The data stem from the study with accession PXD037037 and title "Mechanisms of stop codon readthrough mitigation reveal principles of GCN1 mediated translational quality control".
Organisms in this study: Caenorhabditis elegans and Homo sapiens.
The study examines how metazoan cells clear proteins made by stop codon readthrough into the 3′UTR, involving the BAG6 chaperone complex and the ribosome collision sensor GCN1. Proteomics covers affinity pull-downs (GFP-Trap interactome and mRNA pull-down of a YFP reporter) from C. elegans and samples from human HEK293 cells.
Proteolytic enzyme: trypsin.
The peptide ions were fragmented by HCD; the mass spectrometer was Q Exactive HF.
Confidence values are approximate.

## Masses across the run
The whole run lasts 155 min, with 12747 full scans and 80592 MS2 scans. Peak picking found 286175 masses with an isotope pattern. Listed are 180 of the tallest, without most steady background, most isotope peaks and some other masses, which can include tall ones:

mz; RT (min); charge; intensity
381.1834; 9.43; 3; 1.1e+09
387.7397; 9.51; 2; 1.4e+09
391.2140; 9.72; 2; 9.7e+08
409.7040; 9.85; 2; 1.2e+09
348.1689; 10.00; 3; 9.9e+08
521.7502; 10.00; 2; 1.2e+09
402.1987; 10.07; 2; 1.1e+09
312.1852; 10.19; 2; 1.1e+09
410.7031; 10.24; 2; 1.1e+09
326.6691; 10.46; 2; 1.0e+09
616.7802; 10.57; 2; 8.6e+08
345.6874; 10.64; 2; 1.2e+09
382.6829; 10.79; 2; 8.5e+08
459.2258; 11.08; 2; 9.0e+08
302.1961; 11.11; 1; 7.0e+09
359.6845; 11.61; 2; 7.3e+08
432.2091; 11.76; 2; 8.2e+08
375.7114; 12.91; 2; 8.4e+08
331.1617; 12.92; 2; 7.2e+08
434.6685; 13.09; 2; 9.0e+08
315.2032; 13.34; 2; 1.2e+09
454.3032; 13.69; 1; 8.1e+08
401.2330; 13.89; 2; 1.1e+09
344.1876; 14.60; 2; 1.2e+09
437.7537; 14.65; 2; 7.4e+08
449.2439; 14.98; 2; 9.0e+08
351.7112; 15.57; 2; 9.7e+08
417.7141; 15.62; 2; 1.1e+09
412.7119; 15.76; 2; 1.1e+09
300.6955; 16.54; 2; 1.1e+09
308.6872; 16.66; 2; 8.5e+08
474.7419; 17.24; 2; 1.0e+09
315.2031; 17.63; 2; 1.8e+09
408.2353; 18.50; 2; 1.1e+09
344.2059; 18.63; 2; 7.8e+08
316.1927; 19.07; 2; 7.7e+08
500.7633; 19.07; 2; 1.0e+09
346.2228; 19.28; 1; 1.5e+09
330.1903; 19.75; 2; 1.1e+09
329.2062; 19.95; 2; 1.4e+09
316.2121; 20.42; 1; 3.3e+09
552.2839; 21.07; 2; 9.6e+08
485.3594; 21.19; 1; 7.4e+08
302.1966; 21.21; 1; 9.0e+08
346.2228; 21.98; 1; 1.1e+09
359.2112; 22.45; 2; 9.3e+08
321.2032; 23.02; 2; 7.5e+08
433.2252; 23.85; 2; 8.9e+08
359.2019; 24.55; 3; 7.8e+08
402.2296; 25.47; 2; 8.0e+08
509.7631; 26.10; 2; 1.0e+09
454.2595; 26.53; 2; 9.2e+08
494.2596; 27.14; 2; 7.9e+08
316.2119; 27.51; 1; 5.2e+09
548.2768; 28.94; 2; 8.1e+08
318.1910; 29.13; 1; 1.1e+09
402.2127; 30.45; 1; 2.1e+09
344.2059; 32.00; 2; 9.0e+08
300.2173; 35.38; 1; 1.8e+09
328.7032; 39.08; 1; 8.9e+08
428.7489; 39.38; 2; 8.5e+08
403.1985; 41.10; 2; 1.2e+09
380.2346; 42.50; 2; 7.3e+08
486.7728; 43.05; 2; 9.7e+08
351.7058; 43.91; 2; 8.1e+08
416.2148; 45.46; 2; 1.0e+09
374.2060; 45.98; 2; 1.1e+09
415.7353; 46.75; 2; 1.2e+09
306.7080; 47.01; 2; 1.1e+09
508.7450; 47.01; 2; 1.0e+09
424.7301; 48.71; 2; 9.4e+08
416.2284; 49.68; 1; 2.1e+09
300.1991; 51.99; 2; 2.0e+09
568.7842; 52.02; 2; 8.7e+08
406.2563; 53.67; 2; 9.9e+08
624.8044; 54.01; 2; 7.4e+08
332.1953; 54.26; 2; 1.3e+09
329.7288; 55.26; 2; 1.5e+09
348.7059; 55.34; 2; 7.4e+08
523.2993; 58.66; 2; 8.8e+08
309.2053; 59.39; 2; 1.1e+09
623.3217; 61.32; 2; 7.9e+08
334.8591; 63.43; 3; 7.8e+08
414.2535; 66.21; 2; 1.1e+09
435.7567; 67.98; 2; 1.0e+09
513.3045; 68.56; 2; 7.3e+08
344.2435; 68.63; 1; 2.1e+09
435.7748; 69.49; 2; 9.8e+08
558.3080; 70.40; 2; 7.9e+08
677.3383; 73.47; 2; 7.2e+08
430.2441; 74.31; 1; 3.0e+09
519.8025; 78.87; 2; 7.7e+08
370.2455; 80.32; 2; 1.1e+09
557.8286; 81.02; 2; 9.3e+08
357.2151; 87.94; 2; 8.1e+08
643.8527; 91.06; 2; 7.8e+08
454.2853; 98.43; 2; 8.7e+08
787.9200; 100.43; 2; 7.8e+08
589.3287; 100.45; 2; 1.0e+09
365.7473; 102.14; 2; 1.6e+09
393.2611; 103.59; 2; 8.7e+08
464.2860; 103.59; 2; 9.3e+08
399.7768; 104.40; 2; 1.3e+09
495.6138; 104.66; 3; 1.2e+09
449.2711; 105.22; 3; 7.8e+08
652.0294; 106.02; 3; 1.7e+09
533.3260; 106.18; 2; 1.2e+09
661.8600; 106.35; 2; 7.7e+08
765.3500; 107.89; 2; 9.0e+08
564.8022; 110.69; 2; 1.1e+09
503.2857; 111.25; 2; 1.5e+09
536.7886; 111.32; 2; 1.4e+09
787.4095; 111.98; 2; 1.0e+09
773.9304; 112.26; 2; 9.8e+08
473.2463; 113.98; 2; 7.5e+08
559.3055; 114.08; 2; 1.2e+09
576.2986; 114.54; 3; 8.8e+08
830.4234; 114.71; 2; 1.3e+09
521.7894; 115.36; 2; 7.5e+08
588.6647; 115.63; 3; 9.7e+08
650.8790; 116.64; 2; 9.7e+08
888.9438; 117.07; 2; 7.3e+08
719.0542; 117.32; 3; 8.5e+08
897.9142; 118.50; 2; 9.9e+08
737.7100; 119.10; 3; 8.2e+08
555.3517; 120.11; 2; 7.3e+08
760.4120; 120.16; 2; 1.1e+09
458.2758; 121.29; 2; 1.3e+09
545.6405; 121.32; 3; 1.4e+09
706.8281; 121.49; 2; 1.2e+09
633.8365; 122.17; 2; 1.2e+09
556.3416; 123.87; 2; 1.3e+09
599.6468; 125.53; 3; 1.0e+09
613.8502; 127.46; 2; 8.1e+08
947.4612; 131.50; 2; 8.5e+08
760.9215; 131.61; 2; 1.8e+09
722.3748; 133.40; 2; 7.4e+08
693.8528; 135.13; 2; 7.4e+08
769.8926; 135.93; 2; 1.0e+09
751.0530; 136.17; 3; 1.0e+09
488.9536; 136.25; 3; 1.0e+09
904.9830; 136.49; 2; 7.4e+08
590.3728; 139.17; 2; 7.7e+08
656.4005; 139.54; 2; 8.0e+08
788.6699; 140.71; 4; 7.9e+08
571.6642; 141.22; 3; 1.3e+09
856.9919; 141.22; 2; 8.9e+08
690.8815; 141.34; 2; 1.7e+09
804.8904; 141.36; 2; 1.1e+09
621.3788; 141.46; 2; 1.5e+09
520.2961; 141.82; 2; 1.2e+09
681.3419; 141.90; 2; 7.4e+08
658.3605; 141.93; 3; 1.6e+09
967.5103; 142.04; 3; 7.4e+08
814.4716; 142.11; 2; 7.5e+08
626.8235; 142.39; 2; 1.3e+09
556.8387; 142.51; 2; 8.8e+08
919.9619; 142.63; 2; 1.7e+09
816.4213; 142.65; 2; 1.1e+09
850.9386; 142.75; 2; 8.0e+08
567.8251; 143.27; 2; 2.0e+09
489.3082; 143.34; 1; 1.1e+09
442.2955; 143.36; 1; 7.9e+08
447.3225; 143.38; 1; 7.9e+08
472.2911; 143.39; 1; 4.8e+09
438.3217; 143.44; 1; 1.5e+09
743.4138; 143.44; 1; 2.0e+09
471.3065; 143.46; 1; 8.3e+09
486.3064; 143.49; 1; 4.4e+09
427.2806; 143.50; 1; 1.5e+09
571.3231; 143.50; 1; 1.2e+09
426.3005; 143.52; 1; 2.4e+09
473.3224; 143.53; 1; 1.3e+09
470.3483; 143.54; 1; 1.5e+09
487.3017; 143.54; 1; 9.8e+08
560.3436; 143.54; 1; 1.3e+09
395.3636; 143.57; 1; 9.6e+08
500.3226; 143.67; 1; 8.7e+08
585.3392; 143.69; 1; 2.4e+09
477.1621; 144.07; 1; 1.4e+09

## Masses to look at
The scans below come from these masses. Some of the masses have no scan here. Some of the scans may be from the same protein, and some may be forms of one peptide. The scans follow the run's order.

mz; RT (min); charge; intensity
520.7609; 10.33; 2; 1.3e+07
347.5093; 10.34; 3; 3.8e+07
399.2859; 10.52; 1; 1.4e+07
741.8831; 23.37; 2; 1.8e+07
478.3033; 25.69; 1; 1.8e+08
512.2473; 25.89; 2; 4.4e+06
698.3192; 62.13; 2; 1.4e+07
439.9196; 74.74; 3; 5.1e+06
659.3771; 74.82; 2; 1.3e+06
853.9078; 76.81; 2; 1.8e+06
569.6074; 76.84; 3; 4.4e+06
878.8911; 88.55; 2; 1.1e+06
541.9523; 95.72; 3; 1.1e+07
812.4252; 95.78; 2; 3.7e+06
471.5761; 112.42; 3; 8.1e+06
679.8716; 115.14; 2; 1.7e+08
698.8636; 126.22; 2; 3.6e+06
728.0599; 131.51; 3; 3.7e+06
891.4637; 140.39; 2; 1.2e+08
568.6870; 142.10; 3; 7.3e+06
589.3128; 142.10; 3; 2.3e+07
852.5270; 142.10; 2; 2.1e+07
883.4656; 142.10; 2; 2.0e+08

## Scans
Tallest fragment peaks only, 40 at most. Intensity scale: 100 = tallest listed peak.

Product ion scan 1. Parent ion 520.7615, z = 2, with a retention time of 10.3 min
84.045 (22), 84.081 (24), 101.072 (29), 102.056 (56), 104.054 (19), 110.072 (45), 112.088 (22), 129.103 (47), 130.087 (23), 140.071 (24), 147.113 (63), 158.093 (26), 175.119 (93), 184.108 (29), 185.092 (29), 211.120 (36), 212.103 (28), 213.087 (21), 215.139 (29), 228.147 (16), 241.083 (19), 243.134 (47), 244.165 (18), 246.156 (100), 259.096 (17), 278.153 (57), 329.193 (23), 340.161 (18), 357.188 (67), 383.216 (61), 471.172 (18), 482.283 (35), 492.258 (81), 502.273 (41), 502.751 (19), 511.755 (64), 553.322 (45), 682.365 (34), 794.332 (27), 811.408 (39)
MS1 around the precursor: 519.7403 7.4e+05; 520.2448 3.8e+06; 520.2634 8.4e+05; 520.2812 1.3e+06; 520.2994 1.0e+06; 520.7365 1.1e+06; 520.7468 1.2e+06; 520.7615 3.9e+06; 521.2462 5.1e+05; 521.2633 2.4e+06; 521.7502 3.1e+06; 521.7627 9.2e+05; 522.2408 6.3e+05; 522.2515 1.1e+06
Peak annotations:
mz,ion
175.119,y1
246.156,y2
383.216,y3
482.283,y4
553.322,y5
682.365,y6
811.408,y7
158.093,y1-NH3
228.147,y2-H2O
212.103,b2-H2O
213.087,b2-NH3
471.172,b4-NH3
101.072,a1
511.755,precursor-H2O++
84.045,Imm-E-H2O
102.056,Imm-E
110.072,Imm-H
112.088,Imm-R-NH3
Rank 1: QTEEAVHAR, 0.99
From: Pyr_redox_2 domain-containing protein (wah-1, Q9U229)

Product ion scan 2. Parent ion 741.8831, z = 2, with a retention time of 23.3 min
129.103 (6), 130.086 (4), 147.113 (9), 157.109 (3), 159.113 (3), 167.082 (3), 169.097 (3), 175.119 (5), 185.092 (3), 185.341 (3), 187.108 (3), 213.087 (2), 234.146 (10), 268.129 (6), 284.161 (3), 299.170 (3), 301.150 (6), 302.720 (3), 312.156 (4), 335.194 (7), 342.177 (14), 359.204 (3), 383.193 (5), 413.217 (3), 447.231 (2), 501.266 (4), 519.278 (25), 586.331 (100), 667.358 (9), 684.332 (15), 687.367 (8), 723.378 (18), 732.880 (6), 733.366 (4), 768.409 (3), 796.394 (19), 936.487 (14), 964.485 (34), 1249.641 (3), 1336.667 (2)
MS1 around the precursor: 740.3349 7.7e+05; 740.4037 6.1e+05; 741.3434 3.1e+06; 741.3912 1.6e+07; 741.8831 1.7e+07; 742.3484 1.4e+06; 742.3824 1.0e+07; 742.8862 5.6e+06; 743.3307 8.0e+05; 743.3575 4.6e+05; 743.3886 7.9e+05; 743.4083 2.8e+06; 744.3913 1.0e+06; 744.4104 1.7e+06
Peak annotations:
mz,ion
147.113,y1
234.146,y2
335.194,y3
519.278,y5
687.367,y7
667.358,b7
796.394,b8
447.231,b9++
964.485,b10
1249.641,b13
1336.667,b14
129.103,y1-H2O
130.086,y1-NH3
501.266,y5-H2O
936.487,a10
732.880,precursor-H2O++
733.366,precursor-NH3++
Rank 1: RAPAAAEEPAPSTSK, 0.99
From: Pyr_redox_2 domain-containing protein (wah-1, Q9U229)

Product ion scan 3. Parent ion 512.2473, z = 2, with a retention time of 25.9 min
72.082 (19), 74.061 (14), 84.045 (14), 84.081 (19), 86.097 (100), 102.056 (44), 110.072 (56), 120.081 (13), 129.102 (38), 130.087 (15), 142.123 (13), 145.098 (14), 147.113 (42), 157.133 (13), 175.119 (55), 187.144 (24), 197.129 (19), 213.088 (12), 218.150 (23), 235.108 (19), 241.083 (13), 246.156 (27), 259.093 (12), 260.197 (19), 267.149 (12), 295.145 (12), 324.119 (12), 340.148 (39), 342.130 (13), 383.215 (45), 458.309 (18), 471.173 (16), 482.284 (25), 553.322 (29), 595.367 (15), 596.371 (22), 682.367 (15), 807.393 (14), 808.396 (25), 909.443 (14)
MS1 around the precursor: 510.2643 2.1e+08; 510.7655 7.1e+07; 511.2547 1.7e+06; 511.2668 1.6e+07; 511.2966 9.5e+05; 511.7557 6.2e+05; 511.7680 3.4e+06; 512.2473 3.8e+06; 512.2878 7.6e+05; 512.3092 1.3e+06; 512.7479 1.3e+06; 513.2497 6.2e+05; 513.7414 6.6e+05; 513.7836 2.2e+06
Against scan 1, this peptide measures about 17.03 Da lighter. The peaks in common include that scan's y1, y2, y3, y4, y5 and y6.
Peak annotations:
mz,ion
175.119,y1
246.156,y2
383.215,y3
482.284,y4
553.322,y5
682.367,y6
213.088,b2
342.130,b3
471.173,b4
324.119,b3-H2O
84.045,a1
72.082,Imm-V
74.061,Imm-T
102.056,Imm-E
110.072,Imm-H
Rank 1: (-17.03)-QTEEAVHAR, 0.99
From: Pyr_redox_2 domain-containing protein (wah-1, Q9U229)

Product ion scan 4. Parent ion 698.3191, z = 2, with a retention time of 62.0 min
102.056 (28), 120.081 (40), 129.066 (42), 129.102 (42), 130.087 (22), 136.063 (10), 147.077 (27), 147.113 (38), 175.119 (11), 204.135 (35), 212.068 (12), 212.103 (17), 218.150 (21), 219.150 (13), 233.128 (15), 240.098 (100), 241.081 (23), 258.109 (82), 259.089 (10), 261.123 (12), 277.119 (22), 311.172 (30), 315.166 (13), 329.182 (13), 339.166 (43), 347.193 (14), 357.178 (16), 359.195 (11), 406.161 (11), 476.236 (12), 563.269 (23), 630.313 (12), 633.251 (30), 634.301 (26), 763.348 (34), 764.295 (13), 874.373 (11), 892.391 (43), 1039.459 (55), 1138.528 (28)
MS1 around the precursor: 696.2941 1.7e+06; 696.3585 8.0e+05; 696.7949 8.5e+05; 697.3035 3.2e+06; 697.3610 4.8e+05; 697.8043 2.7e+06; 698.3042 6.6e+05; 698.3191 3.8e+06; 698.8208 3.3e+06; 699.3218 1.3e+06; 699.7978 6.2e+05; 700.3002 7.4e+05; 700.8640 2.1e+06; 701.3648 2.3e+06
Peak annotations:
mz,ion
147.113,y1
218.150,y2
347.193,y3
476.236,y4
563.269,y5
634.301,y6
763.348,y7
892.391,y8
1039.459,y9
1138.528,y10
258.109,b2
357.178,b3
129.102,y1-H2O
130.087,y1-NH3
874.373,y8-H2O
240.098,b2-H2O
241.081,b2-NH3
339.166,b3-H2O
102.056,a1
329.182,a3
277.119,internal-FE
406.161,internal-FEE
120.081,Imm-F
Rank 1: EQVFEEASEEAK, 0.99
From: Pyr_redox_2 domain-containing protein (wah-1, Q9U229)

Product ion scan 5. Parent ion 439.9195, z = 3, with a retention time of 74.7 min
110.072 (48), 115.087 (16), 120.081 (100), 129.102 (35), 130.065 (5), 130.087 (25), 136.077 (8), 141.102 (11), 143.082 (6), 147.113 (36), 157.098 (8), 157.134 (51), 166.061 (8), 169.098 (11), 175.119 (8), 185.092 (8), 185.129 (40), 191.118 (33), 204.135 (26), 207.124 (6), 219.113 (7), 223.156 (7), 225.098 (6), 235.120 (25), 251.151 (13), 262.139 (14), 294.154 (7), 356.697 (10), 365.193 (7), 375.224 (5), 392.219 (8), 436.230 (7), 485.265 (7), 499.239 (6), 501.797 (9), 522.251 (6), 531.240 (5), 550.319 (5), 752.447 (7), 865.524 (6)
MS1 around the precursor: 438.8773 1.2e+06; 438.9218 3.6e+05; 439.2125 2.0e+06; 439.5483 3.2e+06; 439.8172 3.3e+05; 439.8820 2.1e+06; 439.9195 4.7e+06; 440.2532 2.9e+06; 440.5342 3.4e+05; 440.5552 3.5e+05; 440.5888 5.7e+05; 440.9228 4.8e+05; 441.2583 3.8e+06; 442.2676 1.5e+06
Peak annotations:
mz,ion
147.113,y1
204.135,y2
752.447,y7
865.524,y8
501.797,y9++
550.319,y10++
219.113,b2
129.102,y1-H2O
130.087,y1-NH3
191.118,a2
141.102,internal-AP-CO
157.134,internal-AI-CO
169.098,internal-AP
185.129,internal-AI
207.124,internal-PH-CO
223.156,internal-HL-CO
235.120,internal-PH
251.151,internal-HL
365.193,internal-HIN
436.230,internal-HINA
485.265,internal-PHLH
110.072,Imm-H
120.081,Imm-F
Rank 1: FAPHLHINAIGK, 0.99
From: Pyr_redox_2 domain-containing protein (wah-1, Q9U229)

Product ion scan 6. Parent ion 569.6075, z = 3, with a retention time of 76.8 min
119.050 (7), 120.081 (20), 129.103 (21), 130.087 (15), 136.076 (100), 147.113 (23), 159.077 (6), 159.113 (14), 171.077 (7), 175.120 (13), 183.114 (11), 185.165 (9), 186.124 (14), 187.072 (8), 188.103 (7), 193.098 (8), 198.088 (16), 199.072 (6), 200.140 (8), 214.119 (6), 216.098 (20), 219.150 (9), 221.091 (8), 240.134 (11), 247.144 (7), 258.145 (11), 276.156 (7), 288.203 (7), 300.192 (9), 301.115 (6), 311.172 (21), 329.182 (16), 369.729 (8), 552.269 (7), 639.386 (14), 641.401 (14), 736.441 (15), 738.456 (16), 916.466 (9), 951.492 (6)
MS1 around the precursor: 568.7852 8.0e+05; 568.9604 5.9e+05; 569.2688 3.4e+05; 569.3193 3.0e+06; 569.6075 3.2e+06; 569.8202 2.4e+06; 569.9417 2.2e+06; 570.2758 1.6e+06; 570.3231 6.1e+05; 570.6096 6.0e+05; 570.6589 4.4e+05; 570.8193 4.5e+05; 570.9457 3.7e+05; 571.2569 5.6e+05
Peak annotations:
mz,ion
147.113,y1
276.156,y2
552.269,y4
916.466,y7
221.091,b2
129.103,y1-H2O
130.087,y1-NH3
258.145,y2-H2O
193.098,a2
301.115,internal-GEN
120.081,Imm-F
136.076,Imm-Y
Rank 1: YGENVEVHQVFEEK, 0.90
From: Pyr_redox_2 domain-containing protein (wah-1, Q9U229)

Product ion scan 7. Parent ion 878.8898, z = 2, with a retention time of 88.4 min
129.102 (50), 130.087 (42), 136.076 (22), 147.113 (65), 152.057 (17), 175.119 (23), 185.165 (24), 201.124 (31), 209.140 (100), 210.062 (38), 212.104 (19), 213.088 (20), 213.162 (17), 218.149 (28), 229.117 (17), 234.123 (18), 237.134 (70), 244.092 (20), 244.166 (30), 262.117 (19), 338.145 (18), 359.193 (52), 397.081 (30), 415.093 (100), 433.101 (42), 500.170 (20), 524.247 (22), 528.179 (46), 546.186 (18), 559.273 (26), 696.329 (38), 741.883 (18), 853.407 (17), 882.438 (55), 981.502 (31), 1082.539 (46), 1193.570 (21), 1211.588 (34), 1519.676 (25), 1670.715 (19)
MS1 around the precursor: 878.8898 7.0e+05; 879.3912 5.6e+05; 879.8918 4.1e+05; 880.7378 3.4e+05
Peak annotations:
mz,ion
147.113,y1
359.193,y3
559.273,y5
696.329,y6
882.438,y8
981.502,y9
1082.539,y10
1211.588,y11
433.101,b4
546.186,b5
129.102,y1-H2O
130.087,y1-NH3
1193.570,y11-H2O
415.093,b4-H2O
528.179,b5-H2O
201.124,internal-SL
209.140,internal-VH-CO
213.088,internal-PD
237.134,internal-VH
338.145,internal-HAE
Rank 1: C(+39.99)DSSLETVSVHAEPDK, 0.70
From: Pyr_redox_2 domain-containing protein (wah-1, Q9U229), if the peptide is right

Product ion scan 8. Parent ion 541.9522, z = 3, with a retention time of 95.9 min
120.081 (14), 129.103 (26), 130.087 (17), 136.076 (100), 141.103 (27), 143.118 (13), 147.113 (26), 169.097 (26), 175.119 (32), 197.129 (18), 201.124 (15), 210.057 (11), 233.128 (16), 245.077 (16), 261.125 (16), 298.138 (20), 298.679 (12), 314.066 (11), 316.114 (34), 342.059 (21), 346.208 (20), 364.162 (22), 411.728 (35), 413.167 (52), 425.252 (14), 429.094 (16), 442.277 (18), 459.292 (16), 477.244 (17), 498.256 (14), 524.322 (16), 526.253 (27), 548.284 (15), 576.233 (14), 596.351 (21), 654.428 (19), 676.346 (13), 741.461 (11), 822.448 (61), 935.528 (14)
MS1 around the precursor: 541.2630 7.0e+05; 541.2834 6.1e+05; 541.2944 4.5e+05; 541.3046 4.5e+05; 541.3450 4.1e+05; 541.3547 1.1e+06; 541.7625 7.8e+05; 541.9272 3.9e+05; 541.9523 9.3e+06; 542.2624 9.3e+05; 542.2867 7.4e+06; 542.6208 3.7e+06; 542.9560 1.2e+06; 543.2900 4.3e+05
Peak annotations:
mz,ion
147.113,y1
346.208,y3
459.292,y4
596.351,y5
298.679,y5++
822.448,y7
411.728,y7++
935.528,y8
261.125,b2
576.233,b5
129.103,y1-H2O
130.087,y1-NH3
233.128,a2
141.103,internal-PA-CO
169.097,internal-PA
245.077,internal-ED
298.138,internal-PAE
316.114,internal-AED
364.162,internal-PEH
413.167,internal-PAED
477.244,internal-LPEH
526.253,internal-PAEDI
548.284,internal-PEHIA
676.346,internal-PEHIAQ
136.076,Imm-Y
Rank 1: YPAEDILPEHIAQK, 0.99
From: Pyr_redox_2 domain-containing protein (wah-1, Q9U229)

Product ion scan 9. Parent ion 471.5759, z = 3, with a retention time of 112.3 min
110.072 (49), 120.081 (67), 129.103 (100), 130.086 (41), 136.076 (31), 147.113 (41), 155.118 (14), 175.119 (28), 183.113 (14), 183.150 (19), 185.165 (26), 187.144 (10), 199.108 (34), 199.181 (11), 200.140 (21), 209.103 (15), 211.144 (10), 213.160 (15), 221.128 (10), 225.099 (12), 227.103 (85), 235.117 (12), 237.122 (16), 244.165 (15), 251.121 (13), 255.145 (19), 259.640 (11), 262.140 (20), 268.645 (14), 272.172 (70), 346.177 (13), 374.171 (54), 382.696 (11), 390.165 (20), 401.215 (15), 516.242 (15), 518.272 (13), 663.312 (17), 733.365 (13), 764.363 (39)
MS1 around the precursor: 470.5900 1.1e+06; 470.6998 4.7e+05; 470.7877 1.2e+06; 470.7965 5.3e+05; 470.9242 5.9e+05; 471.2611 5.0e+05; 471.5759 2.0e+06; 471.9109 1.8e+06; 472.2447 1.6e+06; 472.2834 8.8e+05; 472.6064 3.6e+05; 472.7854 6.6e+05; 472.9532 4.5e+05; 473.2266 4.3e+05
Peak annotations:
mz,ion
175.119,y1
268.645,y4++
663.312,b6
764.363,b7
518.272,y4-H2O
259.640,y4-H2O++
Rank 1: VSLDM(+15.99)TTLTIM(+15.99)R, 0.45
From: Probable 26S proteasome regulatory subunit 10B (rpt-4, O17071), if the peptide is right

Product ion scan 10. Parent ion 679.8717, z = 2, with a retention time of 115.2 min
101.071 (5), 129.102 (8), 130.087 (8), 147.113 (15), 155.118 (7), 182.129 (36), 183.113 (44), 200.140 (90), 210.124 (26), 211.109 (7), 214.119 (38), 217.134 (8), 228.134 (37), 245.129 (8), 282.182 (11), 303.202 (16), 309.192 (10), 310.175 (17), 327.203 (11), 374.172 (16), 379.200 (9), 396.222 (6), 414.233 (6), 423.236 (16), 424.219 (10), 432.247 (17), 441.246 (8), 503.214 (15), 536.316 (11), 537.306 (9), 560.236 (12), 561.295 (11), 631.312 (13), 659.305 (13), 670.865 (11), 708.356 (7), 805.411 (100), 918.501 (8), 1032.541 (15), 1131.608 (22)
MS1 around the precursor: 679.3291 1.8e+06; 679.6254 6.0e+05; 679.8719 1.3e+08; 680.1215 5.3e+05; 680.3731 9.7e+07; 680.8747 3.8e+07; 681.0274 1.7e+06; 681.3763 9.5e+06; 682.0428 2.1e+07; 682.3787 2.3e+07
Peak annotations:
mz,ion
147.113,y1
303.202,y3
432.247,y4
561.295,y5
708.356,y6
805.411,y7
918.501,y8
1032.541,y9
1131.608,y10
228.134,b2
327.203,b3
441.246,b4
129.102,y1-H2O
130.087,y1-NH3
414.233,y4-H2O
210.124,b2-H2O
211.109,b2-NH3
309.192,b3-H2O
310.175,b3-NH3
423.236,b4-H2O
424.219,b4-NH3
536.316,b5-H2O
537.306,b5-NH3
101.071,a1
200.140,a2
670.865,precursor-H2O++
214.119,internal-VN
217.134,internal-PF-CO
245.129,internal-PF
374.172,internal-PFE
503.214,internal-PFEE
560.236,internal-PFEEG
659.305,internal-PFEEGV
Rank 1: QVVNIPFEEGVK, 0.99
From: ATP synthase F(0) complex subunit e, mitochondrial (CELE_R04F11.2, Q21732)

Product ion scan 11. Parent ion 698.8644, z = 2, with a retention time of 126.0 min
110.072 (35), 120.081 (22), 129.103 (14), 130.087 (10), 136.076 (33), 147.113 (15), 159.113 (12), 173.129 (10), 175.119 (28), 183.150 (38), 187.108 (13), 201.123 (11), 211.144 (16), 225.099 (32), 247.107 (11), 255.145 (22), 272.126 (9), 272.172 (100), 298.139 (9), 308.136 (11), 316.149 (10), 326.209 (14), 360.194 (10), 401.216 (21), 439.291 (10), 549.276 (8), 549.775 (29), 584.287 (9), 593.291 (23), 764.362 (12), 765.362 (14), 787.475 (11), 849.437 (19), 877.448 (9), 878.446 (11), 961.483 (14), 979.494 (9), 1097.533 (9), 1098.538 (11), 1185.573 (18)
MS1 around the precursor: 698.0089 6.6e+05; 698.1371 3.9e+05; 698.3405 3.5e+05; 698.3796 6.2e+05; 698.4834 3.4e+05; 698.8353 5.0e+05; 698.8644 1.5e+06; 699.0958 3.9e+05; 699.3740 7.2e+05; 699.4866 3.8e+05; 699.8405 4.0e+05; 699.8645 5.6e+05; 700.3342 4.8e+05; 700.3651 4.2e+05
Peak annotations:
mz,ion
175.119,y1
1097.533,y9
549.276,y9++
187.108,b2
764.362,b7
877.448,b8
159.113,a2
1098.538,y9 iso1
Rank 1: VSLDM(+15.99)TTLTIMR, 0.80; alternatively VSLDMTTLTIM(+15.99)R, 0.10
The peaks do not settle the modification site.
From: Probable 26S proteasome regulatory subunit 10B (rpt-4, O17071)

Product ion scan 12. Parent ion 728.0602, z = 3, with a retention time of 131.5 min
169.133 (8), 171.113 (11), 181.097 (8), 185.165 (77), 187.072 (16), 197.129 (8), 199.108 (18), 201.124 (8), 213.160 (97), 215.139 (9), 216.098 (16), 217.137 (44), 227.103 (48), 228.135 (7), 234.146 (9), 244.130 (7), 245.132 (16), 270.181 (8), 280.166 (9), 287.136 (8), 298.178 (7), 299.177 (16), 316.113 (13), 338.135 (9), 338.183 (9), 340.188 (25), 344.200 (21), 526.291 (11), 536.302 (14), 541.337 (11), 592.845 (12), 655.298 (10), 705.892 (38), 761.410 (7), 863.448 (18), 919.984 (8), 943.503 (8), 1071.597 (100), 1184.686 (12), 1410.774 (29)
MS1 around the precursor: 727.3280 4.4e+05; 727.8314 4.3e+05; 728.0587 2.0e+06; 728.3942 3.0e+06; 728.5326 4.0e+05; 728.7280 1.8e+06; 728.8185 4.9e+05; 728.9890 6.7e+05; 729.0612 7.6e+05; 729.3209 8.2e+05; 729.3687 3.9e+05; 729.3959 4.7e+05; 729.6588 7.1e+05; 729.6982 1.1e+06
Peak annotations:
mz,ion
234.146,y2
541.337,y5
1071.597,y9
536.302,y9++
1184.686,y10
592.845,y10++
1410.774,y12
705.892,y12++
863.448,y15++
919.984,y16++
213.160,b2
344.200,b3
761.410,y13-H2O++
185.165,a2
171.113,internal-IG
187.072,internal-GE
199.108,internal-EP-CO
201.124,internal-LS
217.137,internal-LM-CO
227.103,internal-EP
245.132,internal-LM
280.166,internal-PLS-H2O
298.178,internal-PLS
316.113,internal-GEE
340.188,internal-PEL
Rank 1: VLMIGEEPELPYNRPPLSK, 0.90
From: Pyr_redox_2 domain-containing protein (wah-1, Q9U229)

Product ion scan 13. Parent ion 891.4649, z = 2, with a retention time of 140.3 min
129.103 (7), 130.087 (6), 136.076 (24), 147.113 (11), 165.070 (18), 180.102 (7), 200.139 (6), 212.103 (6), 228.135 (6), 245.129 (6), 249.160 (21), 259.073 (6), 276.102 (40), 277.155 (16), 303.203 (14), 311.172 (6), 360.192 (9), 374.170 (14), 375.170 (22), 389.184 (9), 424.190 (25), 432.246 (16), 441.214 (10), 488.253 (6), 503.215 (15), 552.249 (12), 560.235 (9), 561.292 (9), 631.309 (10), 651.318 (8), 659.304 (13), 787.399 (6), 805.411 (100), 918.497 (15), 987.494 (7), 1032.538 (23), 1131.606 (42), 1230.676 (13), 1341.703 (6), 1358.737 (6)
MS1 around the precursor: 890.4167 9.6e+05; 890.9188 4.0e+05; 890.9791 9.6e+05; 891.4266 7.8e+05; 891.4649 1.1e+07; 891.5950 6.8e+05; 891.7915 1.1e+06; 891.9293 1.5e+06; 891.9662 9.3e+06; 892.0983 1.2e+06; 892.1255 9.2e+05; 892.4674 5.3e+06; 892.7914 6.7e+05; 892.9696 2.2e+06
Compared with scan 10, this peptide measures about 423.19 Da heavier. Recurring here: scan 10's y1, y3, y4, y5, y7, y8, y9 and y10. Moved by the same mass: scan 10's b2 to 651.318 (b5 here).
Peak annotations:
mz,ion
147.113,y1
303.203,y3
432.246,y4
561.292,y5
805.411,y7
918.497,y8
1032.538,y9
1131.606,y10
1230.676,y11
1358.737,y12
277.155,b2
424.190,b3
552.249,b4
651.318,b5
129.103,y1-H2O
130.087,y1-NH3
787.399,y7-H2O
1341.703,y12-NH3
360.192,b3-CH4SO
488.253,b4-CH4SO
249.160,a2
200.139,internal-QV-CO
228.135,internal-QV
245.129,internal-PF
276.102,internal-M(+15.99)Q
374.170,internal-PFE
375.170,internal-M(+15.99)QV
389.184,internal-LM(+15.99)Q
503.215,internal-PFEE
560.235,internal-PFEEG
659.304,internal-PFEEGV
136.076,Imm-Y
Rank 1: YLM(+15.99)QVVNIPFEEGVK, 0.99
From: ATP synthase F(0) complex subunit e, mitochondrial (CELE_R04F11.2, Q21732)

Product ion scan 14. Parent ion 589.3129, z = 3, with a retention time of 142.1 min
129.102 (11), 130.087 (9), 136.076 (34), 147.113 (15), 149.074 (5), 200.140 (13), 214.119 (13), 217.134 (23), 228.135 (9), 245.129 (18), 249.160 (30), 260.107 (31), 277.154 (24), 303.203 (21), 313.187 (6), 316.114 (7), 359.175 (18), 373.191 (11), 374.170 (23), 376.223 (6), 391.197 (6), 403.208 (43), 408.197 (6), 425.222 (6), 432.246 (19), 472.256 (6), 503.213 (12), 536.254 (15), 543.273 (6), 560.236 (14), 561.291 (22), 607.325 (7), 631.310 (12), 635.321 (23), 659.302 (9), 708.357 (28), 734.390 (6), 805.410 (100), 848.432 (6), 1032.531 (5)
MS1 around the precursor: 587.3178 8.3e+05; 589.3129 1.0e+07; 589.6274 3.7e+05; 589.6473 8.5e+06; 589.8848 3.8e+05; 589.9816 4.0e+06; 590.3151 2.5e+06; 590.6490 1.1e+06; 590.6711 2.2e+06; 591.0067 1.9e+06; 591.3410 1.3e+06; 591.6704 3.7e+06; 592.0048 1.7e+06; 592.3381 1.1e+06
Relative to scan 13, the neutral mass is about 16.00 Da lighter. Recurring here: that scan's b2, y1, y3, y4, y5, y7 and y9. Moved by the same mass: scan 13's b3 to 408.197, b4 to 536.254, b5 to 635.321.
Peak annotations:
mz,ion
147.113,y1
303.203,y3
432.246,y4
561.291,y5
708.357,y6
805.410,y7
403.208,y7++
1032.531,y9
277.154,b2
408.197,b3
536.254,b4
635.321,b5
734.390,b6
848.432,b7
129.102,y1-H2O
130.087,y1-NH3
543.273,y5-H2O
607.325,y11-NH3++
249.160,a2
200.140,internal-QV-CO
214.119,internal-VN
217.134,internal-PF-CO
228.135,internal-QV
245.129,internal-PF
260.107,internal-MQ
313.187,internal-VVN
316.114,internal-EEG
359.175,internal-MQV
373.191,internal-LMQ
374.170,internal-PFE
472.256,internal-LMQV
503.213,internal-PFEE
560.236,internal-PFEEG
659.302,internal-PFEEGV
136.076,Imm-Y
Rank 1: YLMQVVNIPFEEGVK, 0.99
From: ATP synthase F(0) complex subunit e, mitochondrial (CELE_R04F11.2, Q21732)

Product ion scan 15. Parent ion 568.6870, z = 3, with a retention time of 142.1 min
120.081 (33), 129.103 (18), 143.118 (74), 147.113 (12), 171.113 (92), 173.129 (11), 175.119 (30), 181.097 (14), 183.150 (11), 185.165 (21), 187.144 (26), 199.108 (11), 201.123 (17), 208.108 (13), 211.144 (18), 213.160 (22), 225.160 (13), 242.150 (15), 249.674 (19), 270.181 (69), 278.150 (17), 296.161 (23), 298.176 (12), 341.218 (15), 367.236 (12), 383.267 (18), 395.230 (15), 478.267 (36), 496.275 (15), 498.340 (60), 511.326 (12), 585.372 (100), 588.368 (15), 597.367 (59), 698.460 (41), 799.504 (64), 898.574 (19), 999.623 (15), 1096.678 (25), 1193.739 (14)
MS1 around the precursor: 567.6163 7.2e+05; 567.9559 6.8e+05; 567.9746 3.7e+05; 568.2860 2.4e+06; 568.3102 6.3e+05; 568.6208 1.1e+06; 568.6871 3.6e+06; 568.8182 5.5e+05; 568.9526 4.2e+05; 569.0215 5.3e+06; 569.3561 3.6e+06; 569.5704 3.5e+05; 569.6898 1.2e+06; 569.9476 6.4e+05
Peak annotations:
mz,ion
175.119,y1
498.340,y4
249.674,y4++
585.372,y5
698.460,y6
799.504,y7
898.574,y8
999.623,y9
1096.678,y10
597.367,y11++
171.113,b2
270.181,b3
383.267,b4
511.326,b5
341.218,y6-NH3++
588.368,y11-H2O++
143.118,a2
173.129,internal-TV-CO
181.097,internal-PT-H2O
183.150,internal-PL-CO
185.165,internal-VL-CO
199.108,internal-PT
201.123,internal-TV
211.144,internal-PL
213.160,internal-VL
242.150,internal-LQ
278.150,internal-PPT-H2O
296.161,internal-PPT
298.176,internal-PTV
395.230,internal-PPTV
496.275,internal-PPTVT
Rank 1: AVVLQPPTVTISPLIR, 0.99
From: ATP synthase F(0) complex subunit e, mitochondrial (CELE_R04F11.2, Q21732)

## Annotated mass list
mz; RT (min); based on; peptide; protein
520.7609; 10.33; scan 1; QTEEAVHAR; wah-1
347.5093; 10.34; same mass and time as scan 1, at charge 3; QTEEAVHAR; wah-1
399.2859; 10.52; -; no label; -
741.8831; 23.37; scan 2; RAPAAAEEPAPSTSK; wah-1
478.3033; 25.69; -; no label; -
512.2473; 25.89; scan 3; (-17.03)-QTEEAVHAR; wah-1
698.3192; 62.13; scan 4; EQVFEEASEEAK; wah-1
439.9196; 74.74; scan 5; FAPHLHINAIGK; wah-1
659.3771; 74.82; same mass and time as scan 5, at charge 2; FAPHLHINAIGK; wah-1
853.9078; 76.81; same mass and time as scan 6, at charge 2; YGENVEVHQVFEEK; wah-1
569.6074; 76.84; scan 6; YGENVEVHQVFEEK; wah-1
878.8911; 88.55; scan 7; C(+39.99)DSSLETVSVHAEPDK (uncertain); wah-1, if the peptide is right
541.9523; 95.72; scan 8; YPAEDILPEHIAQK; wah-1
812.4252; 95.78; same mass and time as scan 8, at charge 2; YPAEDILPEHIAQK; wah-1
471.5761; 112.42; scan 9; VSLDM(+15.99)TTLTIM(+15.99)R (only a guess); rpt-4, if the peptide is right
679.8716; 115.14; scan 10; QVVNIPFEEGVK; ATP synthase F(0) complex subunit e, mitochondrial (Q21732)
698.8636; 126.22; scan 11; VSLDM(+15.99)TTLTIMR (site uncertain); rpt-4
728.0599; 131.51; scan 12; VLMIGEEPELPYNRPPLSK; wah-1
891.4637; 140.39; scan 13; YLM(+15.99)QVVNIPFEEGVK; ATP synthase F(0) complex subunit e, mitochondrial (Q21732)
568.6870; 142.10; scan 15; AVVLQPPTVTISPLIR; ATP synthase F(0) complex subunit e, mitochondrial (Q21732)
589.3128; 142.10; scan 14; YLMQVVNIPFEEGVK; ATP synthase F(0) complex subunit e, mitochondrial (Q21732)
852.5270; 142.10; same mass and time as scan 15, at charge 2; AVVLQPPTVTISPLIR; ATP synthase F(0) complex subunit e, mitochondrial (Q21732)
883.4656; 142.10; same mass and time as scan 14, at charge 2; YLMQVVNIPFEEGVK; ATP synthase F(0) complex subunit e, mitochondrial (Q21732)

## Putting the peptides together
- Scans 1, 2, 3, 4, 5, 6, 8 and 12: 7 peptides of Pyr_redox_2 domain-containing protein (wah-1, Q9U229). These scans cover residues 182-205, 267-285, 375-386, 433-460 and 602-613 of its 700 residues. Scan 7 may belong here too.
- Scans 10, 13, 14 and 15: 3 peptides of ATP synthase F(0) complex subunit e, mitochondrial (CELE_R04F11.2, Q21732). These scans cover residues 10-25 and 82-96 of its 107 residues.